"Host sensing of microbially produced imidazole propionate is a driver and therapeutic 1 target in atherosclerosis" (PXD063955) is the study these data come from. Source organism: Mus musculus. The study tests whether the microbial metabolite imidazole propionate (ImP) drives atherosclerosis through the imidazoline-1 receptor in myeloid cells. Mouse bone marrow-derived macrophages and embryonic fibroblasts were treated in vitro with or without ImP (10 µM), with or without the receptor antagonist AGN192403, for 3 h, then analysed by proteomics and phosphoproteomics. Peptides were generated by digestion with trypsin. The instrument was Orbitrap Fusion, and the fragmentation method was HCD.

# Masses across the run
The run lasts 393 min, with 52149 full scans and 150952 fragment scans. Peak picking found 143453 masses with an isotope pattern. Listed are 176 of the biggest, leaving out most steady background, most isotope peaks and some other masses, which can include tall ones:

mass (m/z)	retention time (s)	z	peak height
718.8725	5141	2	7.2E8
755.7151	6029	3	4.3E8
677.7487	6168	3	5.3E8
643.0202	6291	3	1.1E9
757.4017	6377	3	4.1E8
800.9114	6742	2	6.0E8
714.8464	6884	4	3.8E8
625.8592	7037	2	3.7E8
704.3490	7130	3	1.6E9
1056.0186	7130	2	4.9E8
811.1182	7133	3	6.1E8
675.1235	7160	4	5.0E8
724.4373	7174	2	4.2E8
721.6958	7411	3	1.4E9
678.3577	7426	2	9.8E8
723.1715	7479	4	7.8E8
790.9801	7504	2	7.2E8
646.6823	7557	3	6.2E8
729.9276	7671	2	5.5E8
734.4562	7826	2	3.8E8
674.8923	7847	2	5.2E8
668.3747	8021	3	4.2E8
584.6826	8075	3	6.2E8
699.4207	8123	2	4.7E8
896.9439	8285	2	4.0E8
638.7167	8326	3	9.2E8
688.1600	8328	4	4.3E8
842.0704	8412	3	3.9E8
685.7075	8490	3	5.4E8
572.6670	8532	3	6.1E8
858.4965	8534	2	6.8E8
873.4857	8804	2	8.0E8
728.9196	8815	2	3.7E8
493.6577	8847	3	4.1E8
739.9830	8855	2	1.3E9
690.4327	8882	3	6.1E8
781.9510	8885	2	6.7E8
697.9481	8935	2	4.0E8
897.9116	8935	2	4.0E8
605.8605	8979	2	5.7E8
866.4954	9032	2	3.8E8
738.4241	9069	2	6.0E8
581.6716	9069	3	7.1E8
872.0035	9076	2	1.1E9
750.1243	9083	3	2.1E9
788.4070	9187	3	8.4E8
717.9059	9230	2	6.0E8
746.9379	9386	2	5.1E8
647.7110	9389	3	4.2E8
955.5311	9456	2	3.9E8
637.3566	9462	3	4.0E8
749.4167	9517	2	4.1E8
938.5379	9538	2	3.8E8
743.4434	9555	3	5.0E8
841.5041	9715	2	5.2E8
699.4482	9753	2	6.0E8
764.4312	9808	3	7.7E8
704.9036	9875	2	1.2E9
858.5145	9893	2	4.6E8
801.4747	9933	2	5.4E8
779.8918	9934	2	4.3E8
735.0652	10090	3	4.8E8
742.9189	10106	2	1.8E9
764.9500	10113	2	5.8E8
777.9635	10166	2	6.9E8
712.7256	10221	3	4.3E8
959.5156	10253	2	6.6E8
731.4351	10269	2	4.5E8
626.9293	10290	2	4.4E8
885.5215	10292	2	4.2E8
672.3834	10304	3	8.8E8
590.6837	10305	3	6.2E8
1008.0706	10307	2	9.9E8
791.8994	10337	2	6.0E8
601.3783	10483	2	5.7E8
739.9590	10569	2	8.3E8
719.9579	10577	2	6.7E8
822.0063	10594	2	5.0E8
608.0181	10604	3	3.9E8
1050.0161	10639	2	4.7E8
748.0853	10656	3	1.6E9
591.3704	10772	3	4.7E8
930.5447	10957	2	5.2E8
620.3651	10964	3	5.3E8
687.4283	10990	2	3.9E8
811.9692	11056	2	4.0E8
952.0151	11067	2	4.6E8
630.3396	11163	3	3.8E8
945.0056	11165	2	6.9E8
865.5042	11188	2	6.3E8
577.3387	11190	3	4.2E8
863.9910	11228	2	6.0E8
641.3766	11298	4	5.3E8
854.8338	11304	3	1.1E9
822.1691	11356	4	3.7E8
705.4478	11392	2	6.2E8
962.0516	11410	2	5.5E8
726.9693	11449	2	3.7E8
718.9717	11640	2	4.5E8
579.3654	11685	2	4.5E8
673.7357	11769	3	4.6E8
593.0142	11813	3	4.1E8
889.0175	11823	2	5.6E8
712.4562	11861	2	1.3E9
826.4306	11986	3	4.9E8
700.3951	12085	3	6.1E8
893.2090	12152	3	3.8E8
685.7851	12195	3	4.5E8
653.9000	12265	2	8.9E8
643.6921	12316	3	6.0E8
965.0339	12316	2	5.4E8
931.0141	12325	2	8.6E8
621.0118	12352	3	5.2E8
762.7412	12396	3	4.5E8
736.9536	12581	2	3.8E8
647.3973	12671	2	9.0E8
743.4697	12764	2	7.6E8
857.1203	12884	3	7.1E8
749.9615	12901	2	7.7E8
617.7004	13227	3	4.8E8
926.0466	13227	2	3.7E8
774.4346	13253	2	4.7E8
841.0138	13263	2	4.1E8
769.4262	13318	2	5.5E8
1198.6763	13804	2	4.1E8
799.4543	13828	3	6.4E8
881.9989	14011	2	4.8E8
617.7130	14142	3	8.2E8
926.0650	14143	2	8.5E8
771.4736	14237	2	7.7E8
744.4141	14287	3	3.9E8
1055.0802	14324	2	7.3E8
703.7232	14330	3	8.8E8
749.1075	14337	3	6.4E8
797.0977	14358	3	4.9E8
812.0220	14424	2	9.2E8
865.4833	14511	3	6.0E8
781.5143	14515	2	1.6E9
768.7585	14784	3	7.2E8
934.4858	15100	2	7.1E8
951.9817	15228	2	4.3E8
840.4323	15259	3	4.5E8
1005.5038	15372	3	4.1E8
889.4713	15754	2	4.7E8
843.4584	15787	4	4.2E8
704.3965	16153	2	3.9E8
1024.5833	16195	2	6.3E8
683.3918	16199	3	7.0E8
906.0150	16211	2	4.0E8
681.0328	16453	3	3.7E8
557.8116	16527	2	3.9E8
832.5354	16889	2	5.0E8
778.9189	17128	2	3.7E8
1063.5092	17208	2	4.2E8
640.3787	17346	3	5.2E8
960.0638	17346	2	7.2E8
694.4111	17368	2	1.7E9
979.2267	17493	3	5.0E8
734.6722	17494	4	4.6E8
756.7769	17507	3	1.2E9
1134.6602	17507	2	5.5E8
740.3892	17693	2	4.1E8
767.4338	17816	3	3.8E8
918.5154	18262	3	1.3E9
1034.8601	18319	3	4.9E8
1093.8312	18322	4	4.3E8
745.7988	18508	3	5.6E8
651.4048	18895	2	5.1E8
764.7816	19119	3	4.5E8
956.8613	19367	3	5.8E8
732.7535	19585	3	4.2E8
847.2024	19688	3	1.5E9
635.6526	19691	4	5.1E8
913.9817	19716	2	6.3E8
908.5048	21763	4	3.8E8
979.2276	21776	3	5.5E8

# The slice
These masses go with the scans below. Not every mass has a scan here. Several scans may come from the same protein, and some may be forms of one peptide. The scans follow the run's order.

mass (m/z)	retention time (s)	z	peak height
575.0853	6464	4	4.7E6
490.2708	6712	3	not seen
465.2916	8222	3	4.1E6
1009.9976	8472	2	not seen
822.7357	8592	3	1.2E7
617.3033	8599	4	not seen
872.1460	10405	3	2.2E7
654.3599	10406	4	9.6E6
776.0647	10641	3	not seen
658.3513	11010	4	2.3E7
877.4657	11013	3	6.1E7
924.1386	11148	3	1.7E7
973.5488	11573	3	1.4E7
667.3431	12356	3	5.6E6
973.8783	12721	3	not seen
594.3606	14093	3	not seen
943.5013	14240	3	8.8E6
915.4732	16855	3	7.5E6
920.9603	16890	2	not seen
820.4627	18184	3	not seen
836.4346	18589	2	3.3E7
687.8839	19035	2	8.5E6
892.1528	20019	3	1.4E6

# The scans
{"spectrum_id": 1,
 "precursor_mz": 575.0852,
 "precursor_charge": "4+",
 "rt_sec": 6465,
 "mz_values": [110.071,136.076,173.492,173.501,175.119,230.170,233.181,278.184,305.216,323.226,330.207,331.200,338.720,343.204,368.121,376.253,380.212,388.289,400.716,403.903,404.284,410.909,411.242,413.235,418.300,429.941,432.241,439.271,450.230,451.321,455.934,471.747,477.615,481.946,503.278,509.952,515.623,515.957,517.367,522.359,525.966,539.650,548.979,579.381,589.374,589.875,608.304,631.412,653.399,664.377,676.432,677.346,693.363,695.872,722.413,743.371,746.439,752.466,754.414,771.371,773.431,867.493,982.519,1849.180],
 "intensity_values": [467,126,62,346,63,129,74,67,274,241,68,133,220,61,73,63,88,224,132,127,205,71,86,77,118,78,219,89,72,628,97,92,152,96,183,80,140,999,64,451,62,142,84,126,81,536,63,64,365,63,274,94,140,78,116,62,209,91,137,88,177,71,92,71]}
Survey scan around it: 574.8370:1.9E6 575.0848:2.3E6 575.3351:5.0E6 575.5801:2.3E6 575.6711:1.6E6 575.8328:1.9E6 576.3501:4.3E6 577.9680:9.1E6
Peptide call: [+304.2071]-VINDK[+304.2071]HDDVMAK[+304.2071] (confident, 99%)
Protein: 26S proteasome non-ATPase regulatory subunit 1 (Psmd1, Q3TXS7)
Identified fragments: y1+ at 451.321; y2+ at 522.359; y3+ at 653.399; y4+ at 752.466; y5+ at 867.493; y6+ at 982.519; b1+ at 404.284; b2+ at 517.367; b3+ at 631.412; b4+ at 746.439; b5++ at 589.875; b6+++ at 439.271; b7+++ at 477.615; b8++ at 773.431; b8+++ at 515.957; b9+++ at 548.979; internal HDD at 368.121; H immonium at 110.071; tag ion at 305.216

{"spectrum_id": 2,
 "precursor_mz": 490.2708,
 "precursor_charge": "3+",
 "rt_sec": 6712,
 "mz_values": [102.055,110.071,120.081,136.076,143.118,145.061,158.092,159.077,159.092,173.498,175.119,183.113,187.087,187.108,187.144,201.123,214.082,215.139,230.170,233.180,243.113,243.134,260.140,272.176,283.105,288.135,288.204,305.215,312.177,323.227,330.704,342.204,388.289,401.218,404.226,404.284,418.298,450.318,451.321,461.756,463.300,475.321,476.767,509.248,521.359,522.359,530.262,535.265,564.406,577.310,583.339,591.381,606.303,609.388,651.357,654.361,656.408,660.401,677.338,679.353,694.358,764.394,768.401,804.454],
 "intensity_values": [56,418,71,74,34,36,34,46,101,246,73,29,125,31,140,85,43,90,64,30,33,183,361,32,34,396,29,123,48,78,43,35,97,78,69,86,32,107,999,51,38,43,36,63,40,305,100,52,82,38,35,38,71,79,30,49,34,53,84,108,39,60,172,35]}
Peptide call: TWIEVSGSSAK[+304.2071] (confident, 99%)
Protein: Protein transport protein Sec61 subunit alpha isoform 1 (Sec61a1, P61620) (or a close relative)
Identified fragments: y1+ at 451.321; y2+ at 522.359; y3+ at 609.388; b2+ at 288.135; b3+ at 401.218; b4+ at 530.262; y3-H2O+ at 591.381; a2+ at 260.140; internal IEV at 342.204; E immonium at 102.055; W immonium at 159.092; tag ion at 305.215

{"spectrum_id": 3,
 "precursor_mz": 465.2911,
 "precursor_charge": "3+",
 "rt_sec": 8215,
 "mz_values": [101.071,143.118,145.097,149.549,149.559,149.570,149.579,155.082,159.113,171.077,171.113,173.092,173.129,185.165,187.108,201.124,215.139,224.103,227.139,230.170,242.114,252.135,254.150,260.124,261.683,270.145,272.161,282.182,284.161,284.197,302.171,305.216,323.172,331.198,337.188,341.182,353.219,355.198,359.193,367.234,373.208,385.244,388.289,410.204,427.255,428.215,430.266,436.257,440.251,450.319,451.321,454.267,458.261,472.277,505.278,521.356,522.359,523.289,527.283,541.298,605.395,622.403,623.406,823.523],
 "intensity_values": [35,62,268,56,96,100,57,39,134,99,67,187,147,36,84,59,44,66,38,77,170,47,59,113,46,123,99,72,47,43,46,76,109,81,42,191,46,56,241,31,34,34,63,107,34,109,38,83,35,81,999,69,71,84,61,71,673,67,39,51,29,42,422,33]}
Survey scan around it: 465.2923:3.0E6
Peptide call: VSTAVLSITAK[+304.2071] (confident, 99%)
Protein: 26S proteasome non-ATPase regulatory subunit 1 (Psmd1, Q3TXS7)
Identified fragments: y1+ at 451.321; y2+ at 522.359; y2++ at 261.683; y3+ at 623.406; y5+ at 823.523; b2+ at 187.108; b4+ at 359.193; b5+ at 458.261; y3-H2O+ at 605.395; b3-H2O+ at 270.145; b4-H2O+ at 341.182; b5-H2O+ at 440.251; a2+ at 159.113; a4+ at 331.198; a5+ at 430.266; internal AV-CO at 143.118; internal TA-CO at 145.097; internal TA-H2O at 155.082; internal AV at 171.113; internal TA at 173.092; internal LS-CO at 173.129; internal LS at 201.124; internal IT at 215.139; internal STA-H2O at 242.114; internal TAV-H2O at 254.150; internal STA at 260.124; internal TAV at 272.161; internal SIT-H2O at 284.161; internal AVL at 284.197; internal SIT at 302.171; internal SITA at 373.208; internal TAVL at 385.244; tag ion at 305.216

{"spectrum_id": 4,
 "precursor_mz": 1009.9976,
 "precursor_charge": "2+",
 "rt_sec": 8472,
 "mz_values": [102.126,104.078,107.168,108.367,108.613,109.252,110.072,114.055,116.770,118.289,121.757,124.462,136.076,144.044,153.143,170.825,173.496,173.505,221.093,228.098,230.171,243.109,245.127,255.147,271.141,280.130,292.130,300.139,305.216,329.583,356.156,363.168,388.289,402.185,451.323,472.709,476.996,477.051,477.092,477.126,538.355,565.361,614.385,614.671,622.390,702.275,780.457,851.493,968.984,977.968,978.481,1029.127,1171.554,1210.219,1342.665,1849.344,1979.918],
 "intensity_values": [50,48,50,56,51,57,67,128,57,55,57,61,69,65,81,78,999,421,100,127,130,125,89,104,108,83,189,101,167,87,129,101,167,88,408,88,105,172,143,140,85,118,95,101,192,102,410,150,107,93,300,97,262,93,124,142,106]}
Peptide call: YGAAMALGIC[+57.0215]C[+57.0215]AGTGNK[+304.2071] (confident, 99%)
Protein: 26S proteasome non-ATPase regulatory subunit 1 (Psmd1, Q3TXS7)
Identified fragments: y1+ at 451.323; y2+ at 565.361; y3+ at 622.390; y5+ at 780.457; y6+ at 851.493; y8+ at 1171.554; b2+ at 221.093; b3+ at 292.130; b4+ at 363.168; Y immonium at 136.076; tag ion at 305.216

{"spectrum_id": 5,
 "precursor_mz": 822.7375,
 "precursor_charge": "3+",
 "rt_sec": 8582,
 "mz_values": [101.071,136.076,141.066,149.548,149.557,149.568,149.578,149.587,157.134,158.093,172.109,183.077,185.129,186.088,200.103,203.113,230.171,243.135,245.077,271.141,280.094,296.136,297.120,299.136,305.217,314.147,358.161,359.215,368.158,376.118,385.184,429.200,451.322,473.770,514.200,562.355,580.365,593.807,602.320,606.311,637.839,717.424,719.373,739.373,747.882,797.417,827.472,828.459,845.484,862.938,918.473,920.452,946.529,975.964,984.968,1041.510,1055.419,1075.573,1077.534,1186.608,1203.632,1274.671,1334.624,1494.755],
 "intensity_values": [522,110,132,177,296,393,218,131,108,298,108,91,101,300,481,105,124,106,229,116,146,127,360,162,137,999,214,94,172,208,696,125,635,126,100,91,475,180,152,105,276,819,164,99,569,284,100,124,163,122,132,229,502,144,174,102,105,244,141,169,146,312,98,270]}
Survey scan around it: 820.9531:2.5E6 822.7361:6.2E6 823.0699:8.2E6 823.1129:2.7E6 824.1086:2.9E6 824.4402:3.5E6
Peptide call: NAQAIEDMVGYAQETQHEK[+304.2071] (confident, 99%)
Protein: 26S proteasome non-ATPase regulatory subunit 1 (Psmd1, Q3TXS7)
Identified fragments: y1+ at 451.322; y2+ at 580.365; y3+ at 717.424; y3++ at 359.215; y4+ at 845.484; y5+ at 946.529; y5++ at 473.770; y6+ at 1075.573; y7+ at 1203.632; y7++ at 602.320; y8+ at 1274.671; y8++ at 637.839; y9++ at 719.373; y10+ at 1494.755; y10++ at 747.882; y11++ at 797.417; y12++ at 862.938; y13++ at 920.452; y14++ at 984.968; y15++ at 1041.510; b2+ at 186.088; b3+ at 314.147; b4+ at 385.184; y2-H2O+ at 562.355; y4-H2O+ at 827.472; y4-NH3+ at 828.459; y7-NH3+ at 1186.608; y7-NH3++ at 593.807; y10-NH3++ at 739.373; y14-H2O++ at 975.964; b3-H2O+ at 296.136; b3-NH3+ at 297.120; b4-NH3+ at 368.158; a2+ at 158.093; internal AI-CO at 157.134; internal AQ-CO at 172.109; internal AI at 185.129; internal AQ at 200.103; internal IE at 243.135; internal ED at 245.077; internal AQA at 271.141; internal IED at 358.161; internal EDM at 376.118; internal AIED at 429.200; Q immonium at 101.071; Y immonium at 136.076; tag ion at 305.217

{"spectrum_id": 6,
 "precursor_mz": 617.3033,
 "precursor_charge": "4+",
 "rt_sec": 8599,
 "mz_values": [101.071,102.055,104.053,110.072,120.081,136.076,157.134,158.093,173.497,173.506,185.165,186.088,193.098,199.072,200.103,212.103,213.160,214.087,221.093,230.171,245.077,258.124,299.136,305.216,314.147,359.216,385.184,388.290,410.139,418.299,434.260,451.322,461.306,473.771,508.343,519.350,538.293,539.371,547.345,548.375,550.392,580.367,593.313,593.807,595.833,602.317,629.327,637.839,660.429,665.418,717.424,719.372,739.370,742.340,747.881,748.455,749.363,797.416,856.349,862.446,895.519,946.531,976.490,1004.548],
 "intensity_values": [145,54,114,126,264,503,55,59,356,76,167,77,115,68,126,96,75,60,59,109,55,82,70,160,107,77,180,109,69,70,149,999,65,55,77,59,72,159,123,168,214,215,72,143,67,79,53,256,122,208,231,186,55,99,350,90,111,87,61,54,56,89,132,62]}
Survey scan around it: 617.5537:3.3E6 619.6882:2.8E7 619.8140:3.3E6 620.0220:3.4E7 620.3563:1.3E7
The same neutral mass as scan 5, in a different charge state and at about the same time. The peaks in common include scan 5's y3++, y5+, y5++, y7++, y8++, y9++, y10++ and y11++.
Peptide call: NAQAIEDMVGYAQETQHEK[+304.2071] (confident, 99%)
Protein: 26S proteasome non-ATPase regulatory subunit 1 (Psmd1, Q3TXS7)
Identified fragments: y1+ at 451.322; y2+ at 580.367; y3+ at 717.424; y3++ at 359.216; y5+ at 946.531; y5++ at 473.771; y6++ at 538.293; y7++ at 602.317; y8++ at 637.839; y9++ at 719.372; y10++ at 747.881; y11++ at 797.416; b2+ at 186.088; b3+ at 314.147; b4+ at 385.184; b7+ at 742.340; y7-H2O++ at 593.313; y7-NH3++ at 593.807; y8-NH3++ at 629.327; y10-NH3++ at 739.370; b8-NH3+ at 856.349; a2+ at 158.093; internal GY-CO at 193.098; internal AQ at 200.103; internal GY at 221.093; internal ED at 245.077; Q immonium at 101.071; E immonium at 102.055; M immonium at 104.053; H immonium at 110.072; Y immonium at 136.076; tag ion at 305.216

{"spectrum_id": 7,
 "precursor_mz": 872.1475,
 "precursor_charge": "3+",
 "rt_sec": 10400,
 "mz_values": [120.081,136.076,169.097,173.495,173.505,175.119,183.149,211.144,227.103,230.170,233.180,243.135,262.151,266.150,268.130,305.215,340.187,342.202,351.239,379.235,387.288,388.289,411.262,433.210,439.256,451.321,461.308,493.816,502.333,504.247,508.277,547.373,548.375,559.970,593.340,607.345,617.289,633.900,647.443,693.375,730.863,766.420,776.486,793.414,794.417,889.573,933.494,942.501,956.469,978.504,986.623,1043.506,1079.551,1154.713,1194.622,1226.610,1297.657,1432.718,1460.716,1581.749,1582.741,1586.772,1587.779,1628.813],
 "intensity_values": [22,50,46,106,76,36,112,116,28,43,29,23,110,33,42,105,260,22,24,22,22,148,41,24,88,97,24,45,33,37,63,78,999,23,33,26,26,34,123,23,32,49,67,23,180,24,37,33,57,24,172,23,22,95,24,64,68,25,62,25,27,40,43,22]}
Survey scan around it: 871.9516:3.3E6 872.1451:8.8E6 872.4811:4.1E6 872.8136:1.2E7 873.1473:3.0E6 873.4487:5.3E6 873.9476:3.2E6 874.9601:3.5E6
Peptide call: SNC[+57.0215]K[+304.2071]PSTFAYPAPLEVPK[+304.2071] (confident, 99%)
Protein: 26S proteasome non-ATPase regulatory subunit 1 (Psmd1, Q3TXS7)
Identified fragments: y1+ at 451.321; y2+ at 548.375; y3+ at 647.443; y4+ at 776.486; y5+ at 889.573; y6+ at 986.623; y6++ at 493.816; y8+ at 1154.713; b4+ at 794.417; b6+ at 978.504; b7+ at 1079.551; b8+ at 1226.610; b9+ at 1297.657; b10+ at 1460.716; b10++ at 730.863; b12+ at 1628.813; a4+ at 766.420; a10+ at 1432.718; internal PA at 169.097; internal PL-CO at 183.149; internal PL at 211.144; internal LE at 243.135; internal PAP at 266.150; internal PLE at 340.187; internal LEV at 342.202; internal PAPL at 379.235; internal PSTF at 433.210; internal PLEV at 439.256; internal PSTFA at 504.247; internal PAPLE at 508.277; internal C[+57.0215]K[+304.2071] at 593.340; internal PAPLEV at 607.345; F immonium at 120.081; Y immonium at 136.076; tag ion at 305.215

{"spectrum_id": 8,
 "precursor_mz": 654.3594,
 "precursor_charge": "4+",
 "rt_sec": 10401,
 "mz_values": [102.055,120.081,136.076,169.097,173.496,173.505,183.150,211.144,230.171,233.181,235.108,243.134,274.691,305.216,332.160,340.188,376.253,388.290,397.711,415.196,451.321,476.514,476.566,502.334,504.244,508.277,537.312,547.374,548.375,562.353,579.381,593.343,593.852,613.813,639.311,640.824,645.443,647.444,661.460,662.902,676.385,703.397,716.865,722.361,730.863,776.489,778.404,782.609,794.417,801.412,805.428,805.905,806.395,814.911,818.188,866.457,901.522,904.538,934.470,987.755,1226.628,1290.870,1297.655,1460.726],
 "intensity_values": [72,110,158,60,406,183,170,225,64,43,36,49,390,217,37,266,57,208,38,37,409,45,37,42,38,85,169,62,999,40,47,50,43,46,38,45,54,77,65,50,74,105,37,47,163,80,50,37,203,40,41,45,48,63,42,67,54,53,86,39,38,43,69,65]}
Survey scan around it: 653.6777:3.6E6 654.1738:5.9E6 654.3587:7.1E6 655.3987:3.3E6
Same neutral mass as scan 7, at another charge and at about the same time. Recurring here: scan 7's b8+, b9+, b10+, b10++, y1+, y2+, y3+ and y4+.
Peptide call: SNC[+57.0215]K[+304.2071]PSTFAYPAPLEVPK[+304.2071] (confident, 99%)
Protein: 26S proteasome non-ATPase regulatory subunit 1 (Psmd1, Q3TXS7)
Identified fragments: y1+ at 451.321; y2+ at 548.375; y2++ at 274.691; y3+ at 647.444; y4+ at 776.489; b4+ at 794.417; b4++ at 397.711; b8+ at 1226.628; b8++ at 613.813; b9+ at 1297.655; b10+ at 1460.726; b10++ at 730.863; b12++ at 814.911; b9-NH3++ at 640.824; b12-H2O++ at 805.905; b12-NH3++ at 806.395; internal PA at 169.097; internal PL-CO at 183.150; internal PL at 211.144; internal AY at 235.108; internal LE at 243.134; internal AYP at 332.160; internal PLE at 340.188; internal PSTFA at 504.244; internal PAPLE at 508.277; internal C[+57.0215]K[+304.2071] at 593.343; E immonium at 102.055; F immonium at 120.081; Y immonium at 136.076; tag ion at 305.216

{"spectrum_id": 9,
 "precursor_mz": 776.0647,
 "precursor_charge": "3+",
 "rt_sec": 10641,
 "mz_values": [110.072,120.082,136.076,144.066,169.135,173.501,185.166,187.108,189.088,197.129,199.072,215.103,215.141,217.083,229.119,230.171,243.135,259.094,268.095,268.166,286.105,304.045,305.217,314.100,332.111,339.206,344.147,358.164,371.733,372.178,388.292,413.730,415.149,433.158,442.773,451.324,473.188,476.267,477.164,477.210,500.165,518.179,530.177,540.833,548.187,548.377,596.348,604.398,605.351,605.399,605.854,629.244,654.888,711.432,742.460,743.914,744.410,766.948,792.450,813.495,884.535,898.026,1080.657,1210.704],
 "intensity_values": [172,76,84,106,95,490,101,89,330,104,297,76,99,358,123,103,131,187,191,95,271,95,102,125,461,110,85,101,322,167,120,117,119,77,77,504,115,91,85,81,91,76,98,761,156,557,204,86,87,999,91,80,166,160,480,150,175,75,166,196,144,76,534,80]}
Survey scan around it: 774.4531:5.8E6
Peptide call: DTSEDVEELVEPVAAHGPK[+304.2071] (confident, 99%)
Protein: 26S proteasome non-ATPase regulatory subunit 1 (Psmd1, Q3TXS7)
Identified fragments: y1+ at 451.324; y2+ at 548.377; y3+ at 605.399; y4+ at 742.460; y4++ at 371.733; y5+ at 813.495; y6+ at 884.535; y6++ at 442.773; y8+ at 1080.657; y8++ at 540.833; y9++ at 605.351; y10++ at 654.888; y11++ at 711.432; b2+ at 217.083; b4+ at 433.158; b5+ at 548.187; y9-H2O++ at 596.348; y12-H2O++ at 766.948; b2-H2O+ at 199.072; b3-H2O+ at 286.105; b4-H2O+ at 415.149; b5-H2O+ at 530.177; b6-H2O+ at 629.244; a2+ at 189.088; internal PV-CO at 169.135; internal DV-CO at 187.108; internal PV at 197.129; internal DV at 215.103; internal EL-CO at 215.141; internal VE at 229.119; internal EL at 243.135; internal EE at 259.094; internal PVA at 268.166; internal SED-H2O at 314.100; internal SED at 332.111; internal PVAA at 339.206; internal EDV at 344.147; internal VEE at 358.164; internal EEL at 372.178; internal EDVE at 473.188; internal PVAAH at 476.267; H immonium at 110.072; tag ion at 305.217; y9++ isotope at 605.854

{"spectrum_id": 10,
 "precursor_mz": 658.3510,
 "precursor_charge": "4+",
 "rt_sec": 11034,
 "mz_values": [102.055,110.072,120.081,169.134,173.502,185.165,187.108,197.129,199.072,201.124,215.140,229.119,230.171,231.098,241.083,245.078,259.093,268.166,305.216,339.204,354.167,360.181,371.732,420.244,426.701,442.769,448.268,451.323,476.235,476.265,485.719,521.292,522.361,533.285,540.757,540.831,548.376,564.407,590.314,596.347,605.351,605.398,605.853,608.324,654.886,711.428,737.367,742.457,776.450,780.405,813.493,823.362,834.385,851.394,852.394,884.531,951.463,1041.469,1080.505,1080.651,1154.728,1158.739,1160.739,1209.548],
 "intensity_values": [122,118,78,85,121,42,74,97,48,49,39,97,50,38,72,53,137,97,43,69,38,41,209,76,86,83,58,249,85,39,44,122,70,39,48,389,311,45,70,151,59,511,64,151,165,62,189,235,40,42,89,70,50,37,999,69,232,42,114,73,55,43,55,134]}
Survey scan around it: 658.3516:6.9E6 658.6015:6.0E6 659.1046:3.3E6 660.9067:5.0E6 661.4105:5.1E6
Compared with scan 9, the neutral mass is about 304.20 Da heavier. Shared peaks include that scan's y5+, y6+, y6++, y8+, y8++, y9++, y10++ and y11++. Shifted by that mass: scan 9's b2+ to 521.292, b4+ to 737.367, b5+ to 852.394.
Peptide call: [+304.2071]-DTSEDVEELVEPVAAHGPK[+304.2071] (confident, 99%)
Protein: 26S proteasome non-ATPase regulatory subunit 1 (Psmd1, Q3TXS7)
Identified fragments: y1+ at 451.323; y2+ at 548.376; y3+ at 605.398; y4+ at 742.457; y4++ at 371.732; y5+ at 813.493; y6+ at 884.531; y6++ at 442.769; y8+ at 1080.651; y8++ at 540.831; y9++ at 605.351; y10++ at 654.886; y11++ at 711.428; b1+ at 420.244; b2+ at 521.292; b3+ at 608.324; b4+ at 737.367; b5+ at 852.394; b6+ at 951.463; b7+ at 1080.505; b8+ at 1209.548; y9-H2O++ at 596.347; b3-H2O+ at 590.314; b5-H2O+ at 834.385; internal PV-CO at 169.134; internal PV at 197.129; internal VE-CO at 201.124; internal VE at 229.119; internal EE-CO at 231.098; internal EE-H2O at 241.083; internal ED at 245.078; internal EE at 259.093; internal PVA at 268.166; internal PVAA at 339.204; internal PVAAH at 476.265; internal PVAAHG at 533.285; E immonium at 102.055; H immonium at 110.072; tag ion at 305.216; y9++ isotope at 605.853

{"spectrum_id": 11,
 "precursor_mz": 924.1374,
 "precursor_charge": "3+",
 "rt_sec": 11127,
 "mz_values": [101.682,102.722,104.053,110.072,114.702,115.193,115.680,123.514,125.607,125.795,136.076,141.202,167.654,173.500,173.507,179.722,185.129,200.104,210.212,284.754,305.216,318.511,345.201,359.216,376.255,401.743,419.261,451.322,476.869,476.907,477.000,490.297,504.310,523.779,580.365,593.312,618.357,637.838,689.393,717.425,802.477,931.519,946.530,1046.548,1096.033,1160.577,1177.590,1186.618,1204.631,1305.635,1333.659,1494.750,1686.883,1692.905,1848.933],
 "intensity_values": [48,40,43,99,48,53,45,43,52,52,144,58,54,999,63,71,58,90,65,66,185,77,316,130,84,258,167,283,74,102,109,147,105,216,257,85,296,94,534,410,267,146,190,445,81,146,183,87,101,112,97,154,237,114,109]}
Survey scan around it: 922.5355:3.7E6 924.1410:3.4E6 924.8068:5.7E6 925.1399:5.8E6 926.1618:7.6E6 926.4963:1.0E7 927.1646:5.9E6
Against scan 5, the neutral mass is about 304.20 Da heavier. Shared peaks include scan 5's y1+, y2+, y3+, y3++, y5+, y8++ and y10+. Moved by the same mass: scan 5's b2+ to 490.297, b3+ to 618.357, b4+ to 689.393.
Peptide call: [+304.2071]-NAQAIEDMVGYAQETQHEK[+304.2071] (confident, 99%)
Protein: 26S proteasome non-ATPase regulatory subunit 1 (Psmd1, Q3TXS7)
Identified fragments: y1+ at 451.322; y2+ at 580.365; y3+ at 717.425; y3++ at 359.216; y5+ at 946.530; y8++ at 637.838; y10+ at 1494.750; b1+ at 419.261; b2+ at 490.297; b3+ at 618.357; b4+ at 689.393; b5+ at 802.477; b6+ at 931.519; b7+ at 1046.548; b8+ at 1177.590; b17++ at 1096.033; y7-NH3+ at 1186.618; y7-H2O++ at 593.312; internal AI at 185.129; internal AQ at 200.104; M immonium at 104.053; H immonium at 110.072; Y immonium at 136.076; tag ion at 305.216

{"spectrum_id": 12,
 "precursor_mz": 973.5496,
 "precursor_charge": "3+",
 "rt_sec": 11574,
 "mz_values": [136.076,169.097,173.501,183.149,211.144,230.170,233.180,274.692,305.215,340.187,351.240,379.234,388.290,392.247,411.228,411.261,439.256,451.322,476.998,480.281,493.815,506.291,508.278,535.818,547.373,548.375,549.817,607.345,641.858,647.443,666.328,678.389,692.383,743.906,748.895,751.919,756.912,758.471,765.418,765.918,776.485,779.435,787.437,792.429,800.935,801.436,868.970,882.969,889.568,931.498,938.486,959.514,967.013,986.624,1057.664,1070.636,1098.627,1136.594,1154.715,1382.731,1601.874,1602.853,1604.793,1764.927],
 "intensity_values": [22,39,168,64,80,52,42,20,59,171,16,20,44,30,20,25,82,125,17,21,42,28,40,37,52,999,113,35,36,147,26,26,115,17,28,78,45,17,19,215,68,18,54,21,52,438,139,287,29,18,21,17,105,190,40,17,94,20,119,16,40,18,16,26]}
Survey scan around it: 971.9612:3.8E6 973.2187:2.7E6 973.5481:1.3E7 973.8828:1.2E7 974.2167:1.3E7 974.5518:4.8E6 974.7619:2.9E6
Against scan 7, the neutral mass is about 304.21 Da heavier. Recurring here: scan 7's y1+, y2+, y3+, y4+, y5+, y6+, y6++ and y8+. Moved by the same mass, divided by the ion's charge: that scan's b4+ to 1098.627, b9+ to 1601.874, b10+ to 1764.927, b10++ to 882.969.
Peptide call: [+304.2071]-SNC[+57.0215]K[+304.2071]PSTFAYPAPLEVPK[+304.2071] (confident, 99%)
Protein: 26S proteasome non-ATPase regulatory subunit 1 (Psmd1, Q3TXS7)
Identified fragments: y1+ at 451.322; y2+ at 548.375; y2++ at 274.692; y3+ at 647.443; y4+ at 776.485; y5+ at 889.568; y6+ at 986.624; y6++ at 493.815; y7+ at 1057.664; y8+ at 1154.715; b1+ at 392.247; b2+ at 506.291; b3+ at 666.328; b4+ at 1098.627; b4++ at 549.817; b6++ at 641.858; b7++ at 692.383; b8++ at 765.918; b9+ at 1601.874; b9++ at 801.436; b10+ at 1764.927; b10++ at 882.969; b11++ at 931.498; b12++ at 967.013; b15++ at 1136.594; y4-H2O+ at 758.471; b8-H2O++ at 756.912; b9-H2O++ at 792.429; a4+ at 1070.636; internal PA at 169.097; internal PL-CO at 183.149; internal PL at 211.144; internal PLE at 340.187; internal PAPL at 379.234; internal APLE at 411.228; internal PLEV at 439.256; internal PAPLE at 508.278; internal PAPLEV at 607.345; Y immonium at 136.076; tag ion at 305.215

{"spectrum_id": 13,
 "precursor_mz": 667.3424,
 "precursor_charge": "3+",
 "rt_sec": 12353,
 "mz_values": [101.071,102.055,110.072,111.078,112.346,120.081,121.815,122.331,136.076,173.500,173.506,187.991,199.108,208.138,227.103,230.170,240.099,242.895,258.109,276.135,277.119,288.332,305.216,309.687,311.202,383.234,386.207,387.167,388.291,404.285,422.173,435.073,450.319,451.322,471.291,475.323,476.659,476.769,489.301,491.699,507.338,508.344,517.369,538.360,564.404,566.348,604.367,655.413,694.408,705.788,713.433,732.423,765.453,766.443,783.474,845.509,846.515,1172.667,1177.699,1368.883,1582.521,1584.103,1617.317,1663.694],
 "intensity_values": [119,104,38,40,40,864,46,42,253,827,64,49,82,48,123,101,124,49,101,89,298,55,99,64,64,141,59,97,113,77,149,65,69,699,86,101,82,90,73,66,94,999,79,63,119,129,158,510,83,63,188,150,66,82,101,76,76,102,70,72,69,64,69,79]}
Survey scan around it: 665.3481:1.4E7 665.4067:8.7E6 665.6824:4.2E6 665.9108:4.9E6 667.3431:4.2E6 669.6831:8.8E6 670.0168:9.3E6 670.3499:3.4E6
Peptide call: unknown

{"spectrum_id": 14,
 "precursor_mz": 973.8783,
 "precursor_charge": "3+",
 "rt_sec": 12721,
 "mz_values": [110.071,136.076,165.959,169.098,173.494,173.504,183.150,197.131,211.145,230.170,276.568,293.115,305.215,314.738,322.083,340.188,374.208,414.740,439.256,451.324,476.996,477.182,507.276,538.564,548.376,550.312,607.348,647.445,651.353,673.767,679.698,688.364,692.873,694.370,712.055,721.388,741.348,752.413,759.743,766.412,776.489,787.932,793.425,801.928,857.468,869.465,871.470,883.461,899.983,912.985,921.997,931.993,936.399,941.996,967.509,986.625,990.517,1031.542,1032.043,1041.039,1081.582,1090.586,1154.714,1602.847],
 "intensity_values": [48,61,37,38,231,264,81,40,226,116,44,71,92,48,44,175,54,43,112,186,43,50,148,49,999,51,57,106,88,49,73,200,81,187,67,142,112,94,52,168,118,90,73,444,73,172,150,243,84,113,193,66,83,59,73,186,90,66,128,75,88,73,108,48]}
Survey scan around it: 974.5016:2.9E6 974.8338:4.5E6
Against scan 12, the neutral mass is about 0.99 Da heavier. The peaks in common include scan 12's y1+, y2+, y3+, y4+, y6+ and y8+. Moved by the same mass, divided by the ion's charge: scan 12's b2+ to 507.276, b4++ to 550.312, b7++ to 692.873, b8++ to 766.412, b9+ to 1602.847.
Peptide call: [+304.2071]-SN[+0.9840]C[+57.0215]K[+304.2071]PSTFAYPAPLEVPK[+304.2071] (confident, 98%)
Protein: 26S proteasome non-ATPase regulatory subunit 1 (Psmd1, Q3TXS7)
Identified fragments: y1+ at 451.324; y2+ at 548.376; y3+ at 647.445; y4+ at 776.489; y6+ at 986.625; y8+ at 1154.714; b2+ at 507.276; b4++ at 550.312; b7++ at 692.873; b8++ at 766.412; b9+ at 1602.847; b9++ at 801.928; b10++ at 883.461; b11++ at 931.993; b12++ at 967.509; b9-NH3++ at 793.425; internal PA at 169.098; internal PL-CO at 183.150; internal VP at 197.131; internal PL at 211.145; internal PLE at 340.188; internal PLEV at 439.256; internal PAPLEV at 607.348; Y immonium at 136.076; tag ion at 305.215

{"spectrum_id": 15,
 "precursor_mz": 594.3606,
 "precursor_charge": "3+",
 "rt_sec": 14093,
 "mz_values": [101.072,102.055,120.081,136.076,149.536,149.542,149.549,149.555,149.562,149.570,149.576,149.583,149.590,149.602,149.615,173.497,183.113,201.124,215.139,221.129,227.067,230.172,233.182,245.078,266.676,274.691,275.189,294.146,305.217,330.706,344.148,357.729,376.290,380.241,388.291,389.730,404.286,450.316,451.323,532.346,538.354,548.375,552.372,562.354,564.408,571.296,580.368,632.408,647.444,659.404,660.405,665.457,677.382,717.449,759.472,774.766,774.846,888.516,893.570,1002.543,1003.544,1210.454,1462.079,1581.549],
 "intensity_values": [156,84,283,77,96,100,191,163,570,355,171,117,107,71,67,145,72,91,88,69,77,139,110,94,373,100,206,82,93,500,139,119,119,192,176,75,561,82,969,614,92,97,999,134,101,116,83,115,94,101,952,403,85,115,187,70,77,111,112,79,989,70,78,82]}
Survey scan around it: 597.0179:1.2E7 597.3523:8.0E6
Peptide call: [+304.2071]-VQQVEDLLTK[+304.2071] (confident, 99%)
Protein: CDK5 regulatory subunit-associated protein 2 (Cdk5rap2, Q8K389)
Identified fragments: y1+ at 451.323; y2+ at 552.372; y3+ at 665.457; y5+ at 893.570; b1+ at 404.286; b2+ at 532.346; b3+ at 660.405; b4+ at 759.472; b5+ at 888.516; b6+ at 1003.544; y3-H2O+ at 647.444; a1+ at 376.290; a3+ at 632.408; internal LT at 215.139; internal ED-H2O at 227.067; internal ED at 245.078; internal VED at 344.148; Q immonium at 101.072; E immonium at 102.055; tag ion at 305.217

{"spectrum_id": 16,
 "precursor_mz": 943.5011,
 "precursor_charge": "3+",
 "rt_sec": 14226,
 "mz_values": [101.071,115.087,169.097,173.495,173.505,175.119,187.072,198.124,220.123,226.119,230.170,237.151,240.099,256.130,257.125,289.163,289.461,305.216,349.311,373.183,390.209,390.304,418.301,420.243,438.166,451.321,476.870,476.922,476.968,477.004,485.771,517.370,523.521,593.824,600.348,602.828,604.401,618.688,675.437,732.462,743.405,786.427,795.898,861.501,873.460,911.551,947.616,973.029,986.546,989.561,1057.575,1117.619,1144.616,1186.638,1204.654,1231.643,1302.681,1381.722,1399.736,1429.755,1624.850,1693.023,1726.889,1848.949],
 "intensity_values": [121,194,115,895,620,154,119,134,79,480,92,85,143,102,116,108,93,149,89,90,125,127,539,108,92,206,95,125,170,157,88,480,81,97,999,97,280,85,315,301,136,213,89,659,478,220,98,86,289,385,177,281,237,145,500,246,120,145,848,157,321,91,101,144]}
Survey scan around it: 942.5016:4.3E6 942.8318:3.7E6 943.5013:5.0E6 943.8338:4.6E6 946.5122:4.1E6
Peptide call: [+304.2071]-IVSAGEQQSPQPASSALSWPITGGR (confident, 99%)
Protein: Lethal(2) giant larvae protein homolog 1 (Llgl1, Q80Y17)
Identified fragments: y1+ at 175.119; y3+ at 289.163; y4+ at 390.209; y6+ at 600.348; y7+ at 786.427; y8+ at 873.460; y9+ at 986.546; y10+ at 1057.575; y11+ at 1144.616; y12+ at 1231.643; y13+ at 1302.681; y14+ at 1399.736; y16+ at 1624.850; b1+ at 418.301; b2+ at 517.370; b3+ at 604.401; b4+ at 675.437; b5+ at 732.462; b6+ at 861.501; b7+ at 989.561; b8+ at 1117.619; b9+ at 1204.654; b11+ at 1429.755; y4-NH3+ at 373.183; y14-H2O+ at 1381.722; b9-H2O+ at 1186.638; a1+ at 390.304; internal PA at 169.097; internal GE at 187.072; internal PQ-CO at 198.124; internal PQ at 226.119; internal PAS at 256.130; internal QQ at 257.125; Q immonium at 101.071; tag ion at 305.216

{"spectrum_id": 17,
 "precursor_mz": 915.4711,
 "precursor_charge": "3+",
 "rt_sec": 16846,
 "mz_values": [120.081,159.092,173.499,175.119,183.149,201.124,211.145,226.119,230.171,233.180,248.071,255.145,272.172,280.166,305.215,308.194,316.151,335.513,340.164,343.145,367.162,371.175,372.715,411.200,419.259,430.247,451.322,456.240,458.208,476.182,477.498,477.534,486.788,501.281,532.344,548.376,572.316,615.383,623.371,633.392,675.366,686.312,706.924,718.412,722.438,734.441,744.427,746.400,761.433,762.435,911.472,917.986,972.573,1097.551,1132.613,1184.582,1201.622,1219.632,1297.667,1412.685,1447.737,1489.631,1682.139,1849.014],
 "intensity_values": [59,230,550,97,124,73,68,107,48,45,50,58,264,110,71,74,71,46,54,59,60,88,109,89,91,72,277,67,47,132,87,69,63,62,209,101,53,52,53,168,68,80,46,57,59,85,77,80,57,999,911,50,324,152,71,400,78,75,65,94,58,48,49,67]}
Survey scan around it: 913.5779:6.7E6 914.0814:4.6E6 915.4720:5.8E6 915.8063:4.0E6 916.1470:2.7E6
Peptide call: [+304.2071]-NITEPLC[+57.0215]SLDISWPQNATQPR (confident, 99%)
Protein: Lethal(2) giant larvae protein homolog 1 (Llgl1, Q80Y17)
Identified fragments: y1+ at 175.119; y2+ at 272.172; y4+ at 501.281; y5+ at 572.316; y8+ at 911.472; y8++ at 456.240; y9+ at 1097.551; y10+ at 1184.582; y11+ at 1297.667; y12+ at 1412.685; b1+ at 419.259; b2+ at 532.344; b3+ at 633.392; b4+ at 762.435; b6+ at 972.573; b7+ at 1132.613; b8+ at 1219.632; b10+ at 1447.737; y2-NH3+ at 255.145; b3-H2O+ at 615.383; b4-H2O+ at 744.427; b8-H2O+ at 1201.622; a4+ at 734.441; internal PL-CO at 183.149; internal SL at 201.124; internal PL at 211.145; internal PQ at 226.119; internal C[+57.0215]S at 248.071; internal SLD at 316.151; internal PQN at 340.164; internal PLC[+57.0215] at 371.175; internal PQNA at 411.200; internal PLC[+57.0215]S at 458.208; internal C[+57.0215]SLD at 476.182; W immonium at 159.092; tag ion at 305.215

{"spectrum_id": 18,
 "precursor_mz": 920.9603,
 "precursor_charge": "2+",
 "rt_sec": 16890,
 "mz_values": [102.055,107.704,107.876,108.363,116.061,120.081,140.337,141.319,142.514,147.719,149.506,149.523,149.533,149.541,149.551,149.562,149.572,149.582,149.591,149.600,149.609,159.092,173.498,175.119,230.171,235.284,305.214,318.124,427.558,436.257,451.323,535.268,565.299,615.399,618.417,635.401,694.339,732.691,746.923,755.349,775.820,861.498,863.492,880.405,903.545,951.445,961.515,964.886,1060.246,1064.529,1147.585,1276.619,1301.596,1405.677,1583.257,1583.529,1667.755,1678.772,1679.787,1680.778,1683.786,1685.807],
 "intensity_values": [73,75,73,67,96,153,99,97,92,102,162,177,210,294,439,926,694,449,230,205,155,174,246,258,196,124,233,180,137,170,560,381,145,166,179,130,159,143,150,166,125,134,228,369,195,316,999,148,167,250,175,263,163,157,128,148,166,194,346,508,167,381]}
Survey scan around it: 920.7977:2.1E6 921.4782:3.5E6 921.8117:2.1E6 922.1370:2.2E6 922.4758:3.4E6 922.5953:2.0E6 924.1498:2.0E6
Peptide call: [+304.2071]-MEEADALIESLC[+57.0215]R (confident, 99%)
Protein: 26S proteasome non-ATPase regulatory subunit 1 (Psmd1, Q3TXS7)
Identified fragments: y1+ at 175.119; y4+ at 535.268; y8+ at 961.515; y10+ at 1147.585; y11+ at 1276.619; y12+ at 1405.677; b1+ at 436.257; b2+ at 565.299; b3+ at 694.339; b5+ at 880.405; b6+ at 951.445; b7+ at 1064.529; y2-NH3+ at 318.124; E immonium at 102.055; tag ion at 305.214

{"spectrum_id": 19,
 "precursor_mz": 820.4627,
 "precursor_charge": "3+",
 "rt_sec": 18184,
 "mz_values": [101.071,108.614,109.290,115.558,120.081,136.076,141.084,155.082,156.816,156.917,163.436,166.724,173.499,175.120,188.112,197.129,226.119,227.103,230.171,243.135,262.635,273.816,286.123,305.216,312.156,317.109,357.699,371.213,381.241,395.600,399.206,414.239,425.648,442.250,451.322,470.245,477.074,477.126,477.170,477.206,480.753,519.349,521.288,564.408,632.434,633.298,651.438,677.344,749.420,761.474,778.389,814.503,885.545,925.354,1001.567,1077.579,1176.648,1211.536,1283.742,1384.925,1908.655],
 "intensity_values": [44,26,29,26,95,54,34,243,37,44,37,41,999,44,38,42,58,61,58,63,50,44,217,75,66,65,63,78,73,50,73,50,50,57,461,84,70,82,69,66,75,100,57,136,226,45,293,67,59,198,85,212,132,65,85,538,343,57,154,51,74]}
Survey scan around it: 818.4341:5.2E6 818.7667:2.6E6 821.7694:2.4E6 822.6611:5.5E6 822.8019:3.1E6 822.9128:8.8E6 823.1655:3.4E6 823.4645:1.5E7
Peptide call: [+304.2071]-TILESNDVPGMLAYSLK[+304.2071] (confident, 99%)
Protein: 26S proteasome non-ATPase regulatory subunit 1 (Psmd1, Q3TXS7)
Identified fragments: y1+ at 451.322; y2+ at 564.408; y3+ at 651.438; y4+ at 814.503; y5+ at 885.545; y9+ at 1283.742; y11++ at 749.420; b2+ at 519.349; b3+ at 632.434; b4+ at 761.474; b7+ at 1077.579; b8+ at 1176.648; internal PG at 155.082; internal VP at 197.129; internal LE at 243.135; internal PGM at 286.123; internal DVP at 312.156; internal SND at 317.109; internal PGML at 399.206; internal PGMLA at 470.245; Y immonium at 136.076; tag ion at 305.216

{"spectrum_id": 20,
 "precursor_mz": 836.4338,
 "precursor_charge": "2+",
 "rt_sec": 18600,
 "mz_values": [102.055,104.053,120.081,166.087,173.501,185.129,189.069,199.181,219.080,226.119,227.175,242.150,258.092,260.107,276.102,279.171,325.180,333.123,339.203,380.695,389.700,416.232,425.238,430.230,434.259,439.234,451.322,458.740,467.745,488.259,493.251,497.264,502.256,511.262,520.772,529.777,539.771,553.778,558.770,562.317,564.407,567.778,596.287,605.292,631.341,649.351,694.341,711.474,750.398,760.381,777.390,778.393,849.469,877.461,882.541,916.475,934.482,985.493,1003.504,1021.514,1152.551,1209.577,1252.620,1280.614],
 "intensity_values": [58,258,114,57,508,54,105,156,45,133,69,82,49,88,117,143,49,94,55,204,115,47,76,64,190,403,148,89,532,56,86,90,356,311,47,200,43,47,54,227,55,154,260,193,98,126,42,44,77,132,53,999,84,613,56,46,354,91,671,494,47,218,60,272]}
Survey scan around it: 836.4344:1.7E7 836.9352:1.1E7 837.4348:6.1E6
Peptide call: [+304.2071]-EQSEVGSMGALLF (confident, 99%)
Protein: Protein transport protein Sec61 subunit alpha isoform 1 (Sec61a1, P61620)
Identified fragments: y1+ at 166.087; y2+ at 279.171; b1+ at 434.259; b2+ at 562.317; b3+ at 649.351; b4+ at 778.393; b5+ at 877.461; b6+ at 934.482; b7+ at 1021.514; b8+ at 1152.551; b9+ at 1209.577; b10+ at 1280.614; b3-H2O+ at 631.341; b4-H2O+ at 760.381; b6-H2O+ at 916.475; b7-H2O+ at 1003.504; a4+ at 750.398; a5+ at 849.469; a10+ at 1252.620; internal AL at 185.129; internal MG at 189.069; internal LL-CO at 199.181; internal SM at 219.080; internal LL at 227.175; internal GAL at 242.150; internal GSM-H2O at 258.092; internal MGA at 260.107; internal GSM at 276.102; internal GSMG at 333.123; E immonium at 102.055; M immonium at 104.053; F immonium at 120.081

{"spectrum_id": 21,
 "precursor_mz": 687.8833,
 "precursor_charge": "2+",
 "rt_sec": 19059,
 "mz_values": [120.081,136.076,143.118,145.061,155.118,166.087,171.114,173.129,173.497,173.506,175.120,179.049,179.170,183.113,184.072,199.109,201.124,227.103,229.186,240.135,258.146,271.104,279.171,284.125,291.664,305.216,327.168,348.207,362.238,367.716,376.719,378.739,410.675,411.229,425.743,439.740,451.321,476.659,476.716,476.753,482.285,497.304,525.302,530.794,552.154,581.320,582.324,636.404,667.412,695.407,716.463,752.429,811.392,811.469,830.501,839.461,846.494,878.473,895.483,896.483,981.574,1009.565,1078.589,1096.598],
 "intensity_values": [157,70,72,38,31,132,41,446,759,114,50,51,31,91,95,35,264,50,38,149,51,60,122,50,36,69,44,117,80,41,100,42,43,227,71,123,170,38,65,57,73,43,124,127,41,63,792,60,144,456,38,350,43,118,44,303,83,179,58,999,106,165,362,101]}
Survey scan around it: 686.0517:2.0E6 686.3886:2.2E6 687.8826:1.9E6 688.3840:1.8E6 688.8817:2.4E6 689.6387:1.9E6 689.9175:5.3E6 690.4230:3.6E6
Peptide call: [+304.2071]-GYGLGSGISLF (confident, 99%)
Protein: Protein transport protein Sec61 subunit alpha isoform 1 (Sec61a1, P61620) (or a close relative)
Identified fragments: y1+ at 166.087; y2+ at 279.171; b1+ at 362.238; b2+ at 525.302; b3+ at 582.324; b4+ at 695.407; b5+ at 752.429; b6+ at 839.461; b7+ at 896.483; b8+ at 1009.565; b9+ at 1096.598; b7-H2O+ at 878.473; b9-H2O+ at 1078.589; a2+ at 497.304; a4+ at 667.412; a6+ at 811.469; a8+ at 981.574; internal GL-CO at 143.118; internal GS at 145.061; internal GL at 171.114; internal IS-CO at 173.129; internal IS-H2O at 183.113; internal IS at 201.124; internal LGS-H2O at 240.135; internal LGS at 258.146; F immonium at 120.081; Y immonium at 136.076; tag ion at 305.216

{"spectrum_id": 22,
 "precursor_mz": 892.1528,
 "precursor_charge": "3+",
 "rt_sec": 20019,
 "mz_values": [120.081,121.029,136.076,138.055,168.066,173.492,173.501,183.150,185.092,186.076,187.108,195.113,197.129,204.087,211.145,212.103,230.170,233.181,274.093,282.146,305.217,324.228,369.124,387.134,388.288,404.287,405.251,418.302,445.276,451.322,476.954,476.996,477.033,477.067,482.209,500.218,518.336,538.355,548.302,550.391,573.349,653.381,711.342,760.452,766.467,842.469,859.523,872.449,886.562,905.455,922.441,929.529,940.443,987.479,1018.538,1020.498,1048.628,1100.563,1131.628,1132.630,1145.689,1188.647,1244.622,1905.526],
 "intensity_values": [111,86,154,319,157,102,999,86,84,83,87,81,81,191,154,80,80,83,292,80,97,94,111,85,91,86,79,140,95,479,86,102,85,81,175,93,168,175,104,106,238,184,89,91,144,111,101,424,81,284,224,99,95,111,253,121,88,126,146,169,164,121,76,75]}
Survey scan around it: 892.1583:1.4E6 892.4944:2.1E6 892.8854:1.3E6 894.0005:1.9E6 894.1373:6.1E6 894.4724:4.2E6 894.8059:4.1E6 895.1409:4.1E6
Peptide call: [+304.2071]-ENLEDLLGPSSIATYLDSK[+304.2071] with an M+1 precursor (confident, 99%)
Protein: CDK5 regulatory subunit-associated protein 2 (Cdk5rap2, Q8K389)
Identified fragments: y1+ at 451.322; y2+ at 538.355; y3+ at 653.381; y4+ at 766.467; y5+ at 929.529; b2+ at 548.302; b5+ at 905.455; b6+ at 1018.538; b7+ at 1131.628; b8+ at 1188.647; Y immonium at 136.076; tag ion at 305.217; b7+ isotope at 1132.630

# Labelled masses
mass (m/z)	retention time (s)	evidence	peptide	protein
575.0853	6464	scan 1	[+304.2071]-VINDK[+304.2071]HDDVMAK[+304.2071]	Psmd1
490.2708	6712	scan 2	TWIEVSGSSAK[+304.2071]	Sec61a1 (or a close relative)
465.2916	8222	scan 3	VSTAVLSITAK[+304.2071]	Psmd1
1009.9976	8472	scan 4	YGAAMALGIC[+57.0215]C[+57.0215]AGTGNK[+304.2071]	Psmd1
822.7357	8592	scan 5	NAQAIEDMVGYAQETQHEK[+304.2071]	Psmd1
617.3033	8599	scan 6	NAQAIEDMVGYAQETQHEK[+304.2071]	Psmd1
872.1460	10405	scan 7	SNC[+57.0215]K[+304.2071]PSTFAYPAPLEVPK[+304.2071]	Psmd1
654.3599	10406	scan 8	SNC[+57.0215]K[+304.2071]PSTFAYPAPLEVPK[+304.2071]	Psmd1
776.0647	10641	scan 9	DTSEDVEELVEPVAAHGPK[+304.2071]	Psmd1
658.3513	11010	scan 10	[+304.2071]-DTSEDVEELVEPVAAHGPK[+304.2071]	Psmd1
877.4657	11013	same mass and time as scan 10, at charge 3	[+304.2071]-DTSEDVEELVEPVAAHGPK[+304.2071]	Psmd1
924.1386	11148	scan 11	[+304.2071]-NAQAIEDMVGYAQETQHEK[+304.2071]	Psmd1
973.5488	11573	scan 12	[+304.2071]-SNC[+57.0215]K[+304.2071]PSTFAYPAPLEVPK[+304.2071]	Psmd1
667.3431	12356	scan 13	not assigned	-
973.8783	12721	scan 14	[+304.2071]-SN[+0.9840]C[+57.0215]K[+304.2071]PSTFAYPAPLEVPK[+304.2071]	Psmd1
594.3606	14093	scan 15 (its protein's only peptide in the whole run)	[+304.2071]-VQQVEDLLTK[+304.2071]	Cdk5rap2 (rests on one peptide)
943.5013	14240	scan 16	[+304.2071]-IVSAGEQQSPQPASSALSWPITGGR	Llgl1
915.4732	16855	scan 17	[+304.2071]-NITEPLC[+57.0215]SLDISWPQNATQPR	Llgl1
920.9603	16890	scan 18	[+304.2071]-MEEADALIESLC[+57.0215]R	Psmd1
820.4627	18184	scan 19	[+304.2071]-TILESNDVPGMLAYSLK[+304.2071]	Psmd1
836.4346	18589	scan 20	[+304.2071]-EQSEVGSMGALLF	Sec61a1
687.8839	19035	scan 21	[+304.2071]-GYGLGSGISLF	Sec61a1 (or a close relative)
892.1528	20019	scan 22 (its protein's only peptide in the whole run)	[+304.2071]-ENLEDLLGPSSIATYLDSK[+304.2071] with an M+1 precursor	Cdk5rap2 (rests on one peptide)

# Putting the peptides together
- Scans 1, 3, 4, 5, 6, 7, 8, 9, 10, 11, 12, 14, 18 and 19: 8 peptides of 26S proteasome non-ATPase regulatory subunit 1 (Psmd1, Q3TXS7). These scans cover residues 166-182, 525-543, 560-572, 650-666, 716-727, 804-821, 828-838 and 916-934 of its 953 residues.
- Scans 2, 20 and 21: 3 peptides of Protein transport protein Sec61 subunit alpha isoform 1 (Sec61a1, P61620). These scans cover residues 172-182, 378-388 and 464-476 of its 476 residues. 2 of the peptides could also come from a close relative.
- Scans 15 and 22: 2 peptides of CDK5 regulatory subunit-associated protein 2 (Cdk5rap2, Q8K389). These scans cover residues 152-161 and 1072-1090 of its 1822 residues.
- Scans 16 and 17: 2 peptides of Lethal(2) giant larvae protein homolog 1 (Llgl1, Q80Y17). These scans cover residues 411-435 and 940-960 of its 1036 residues.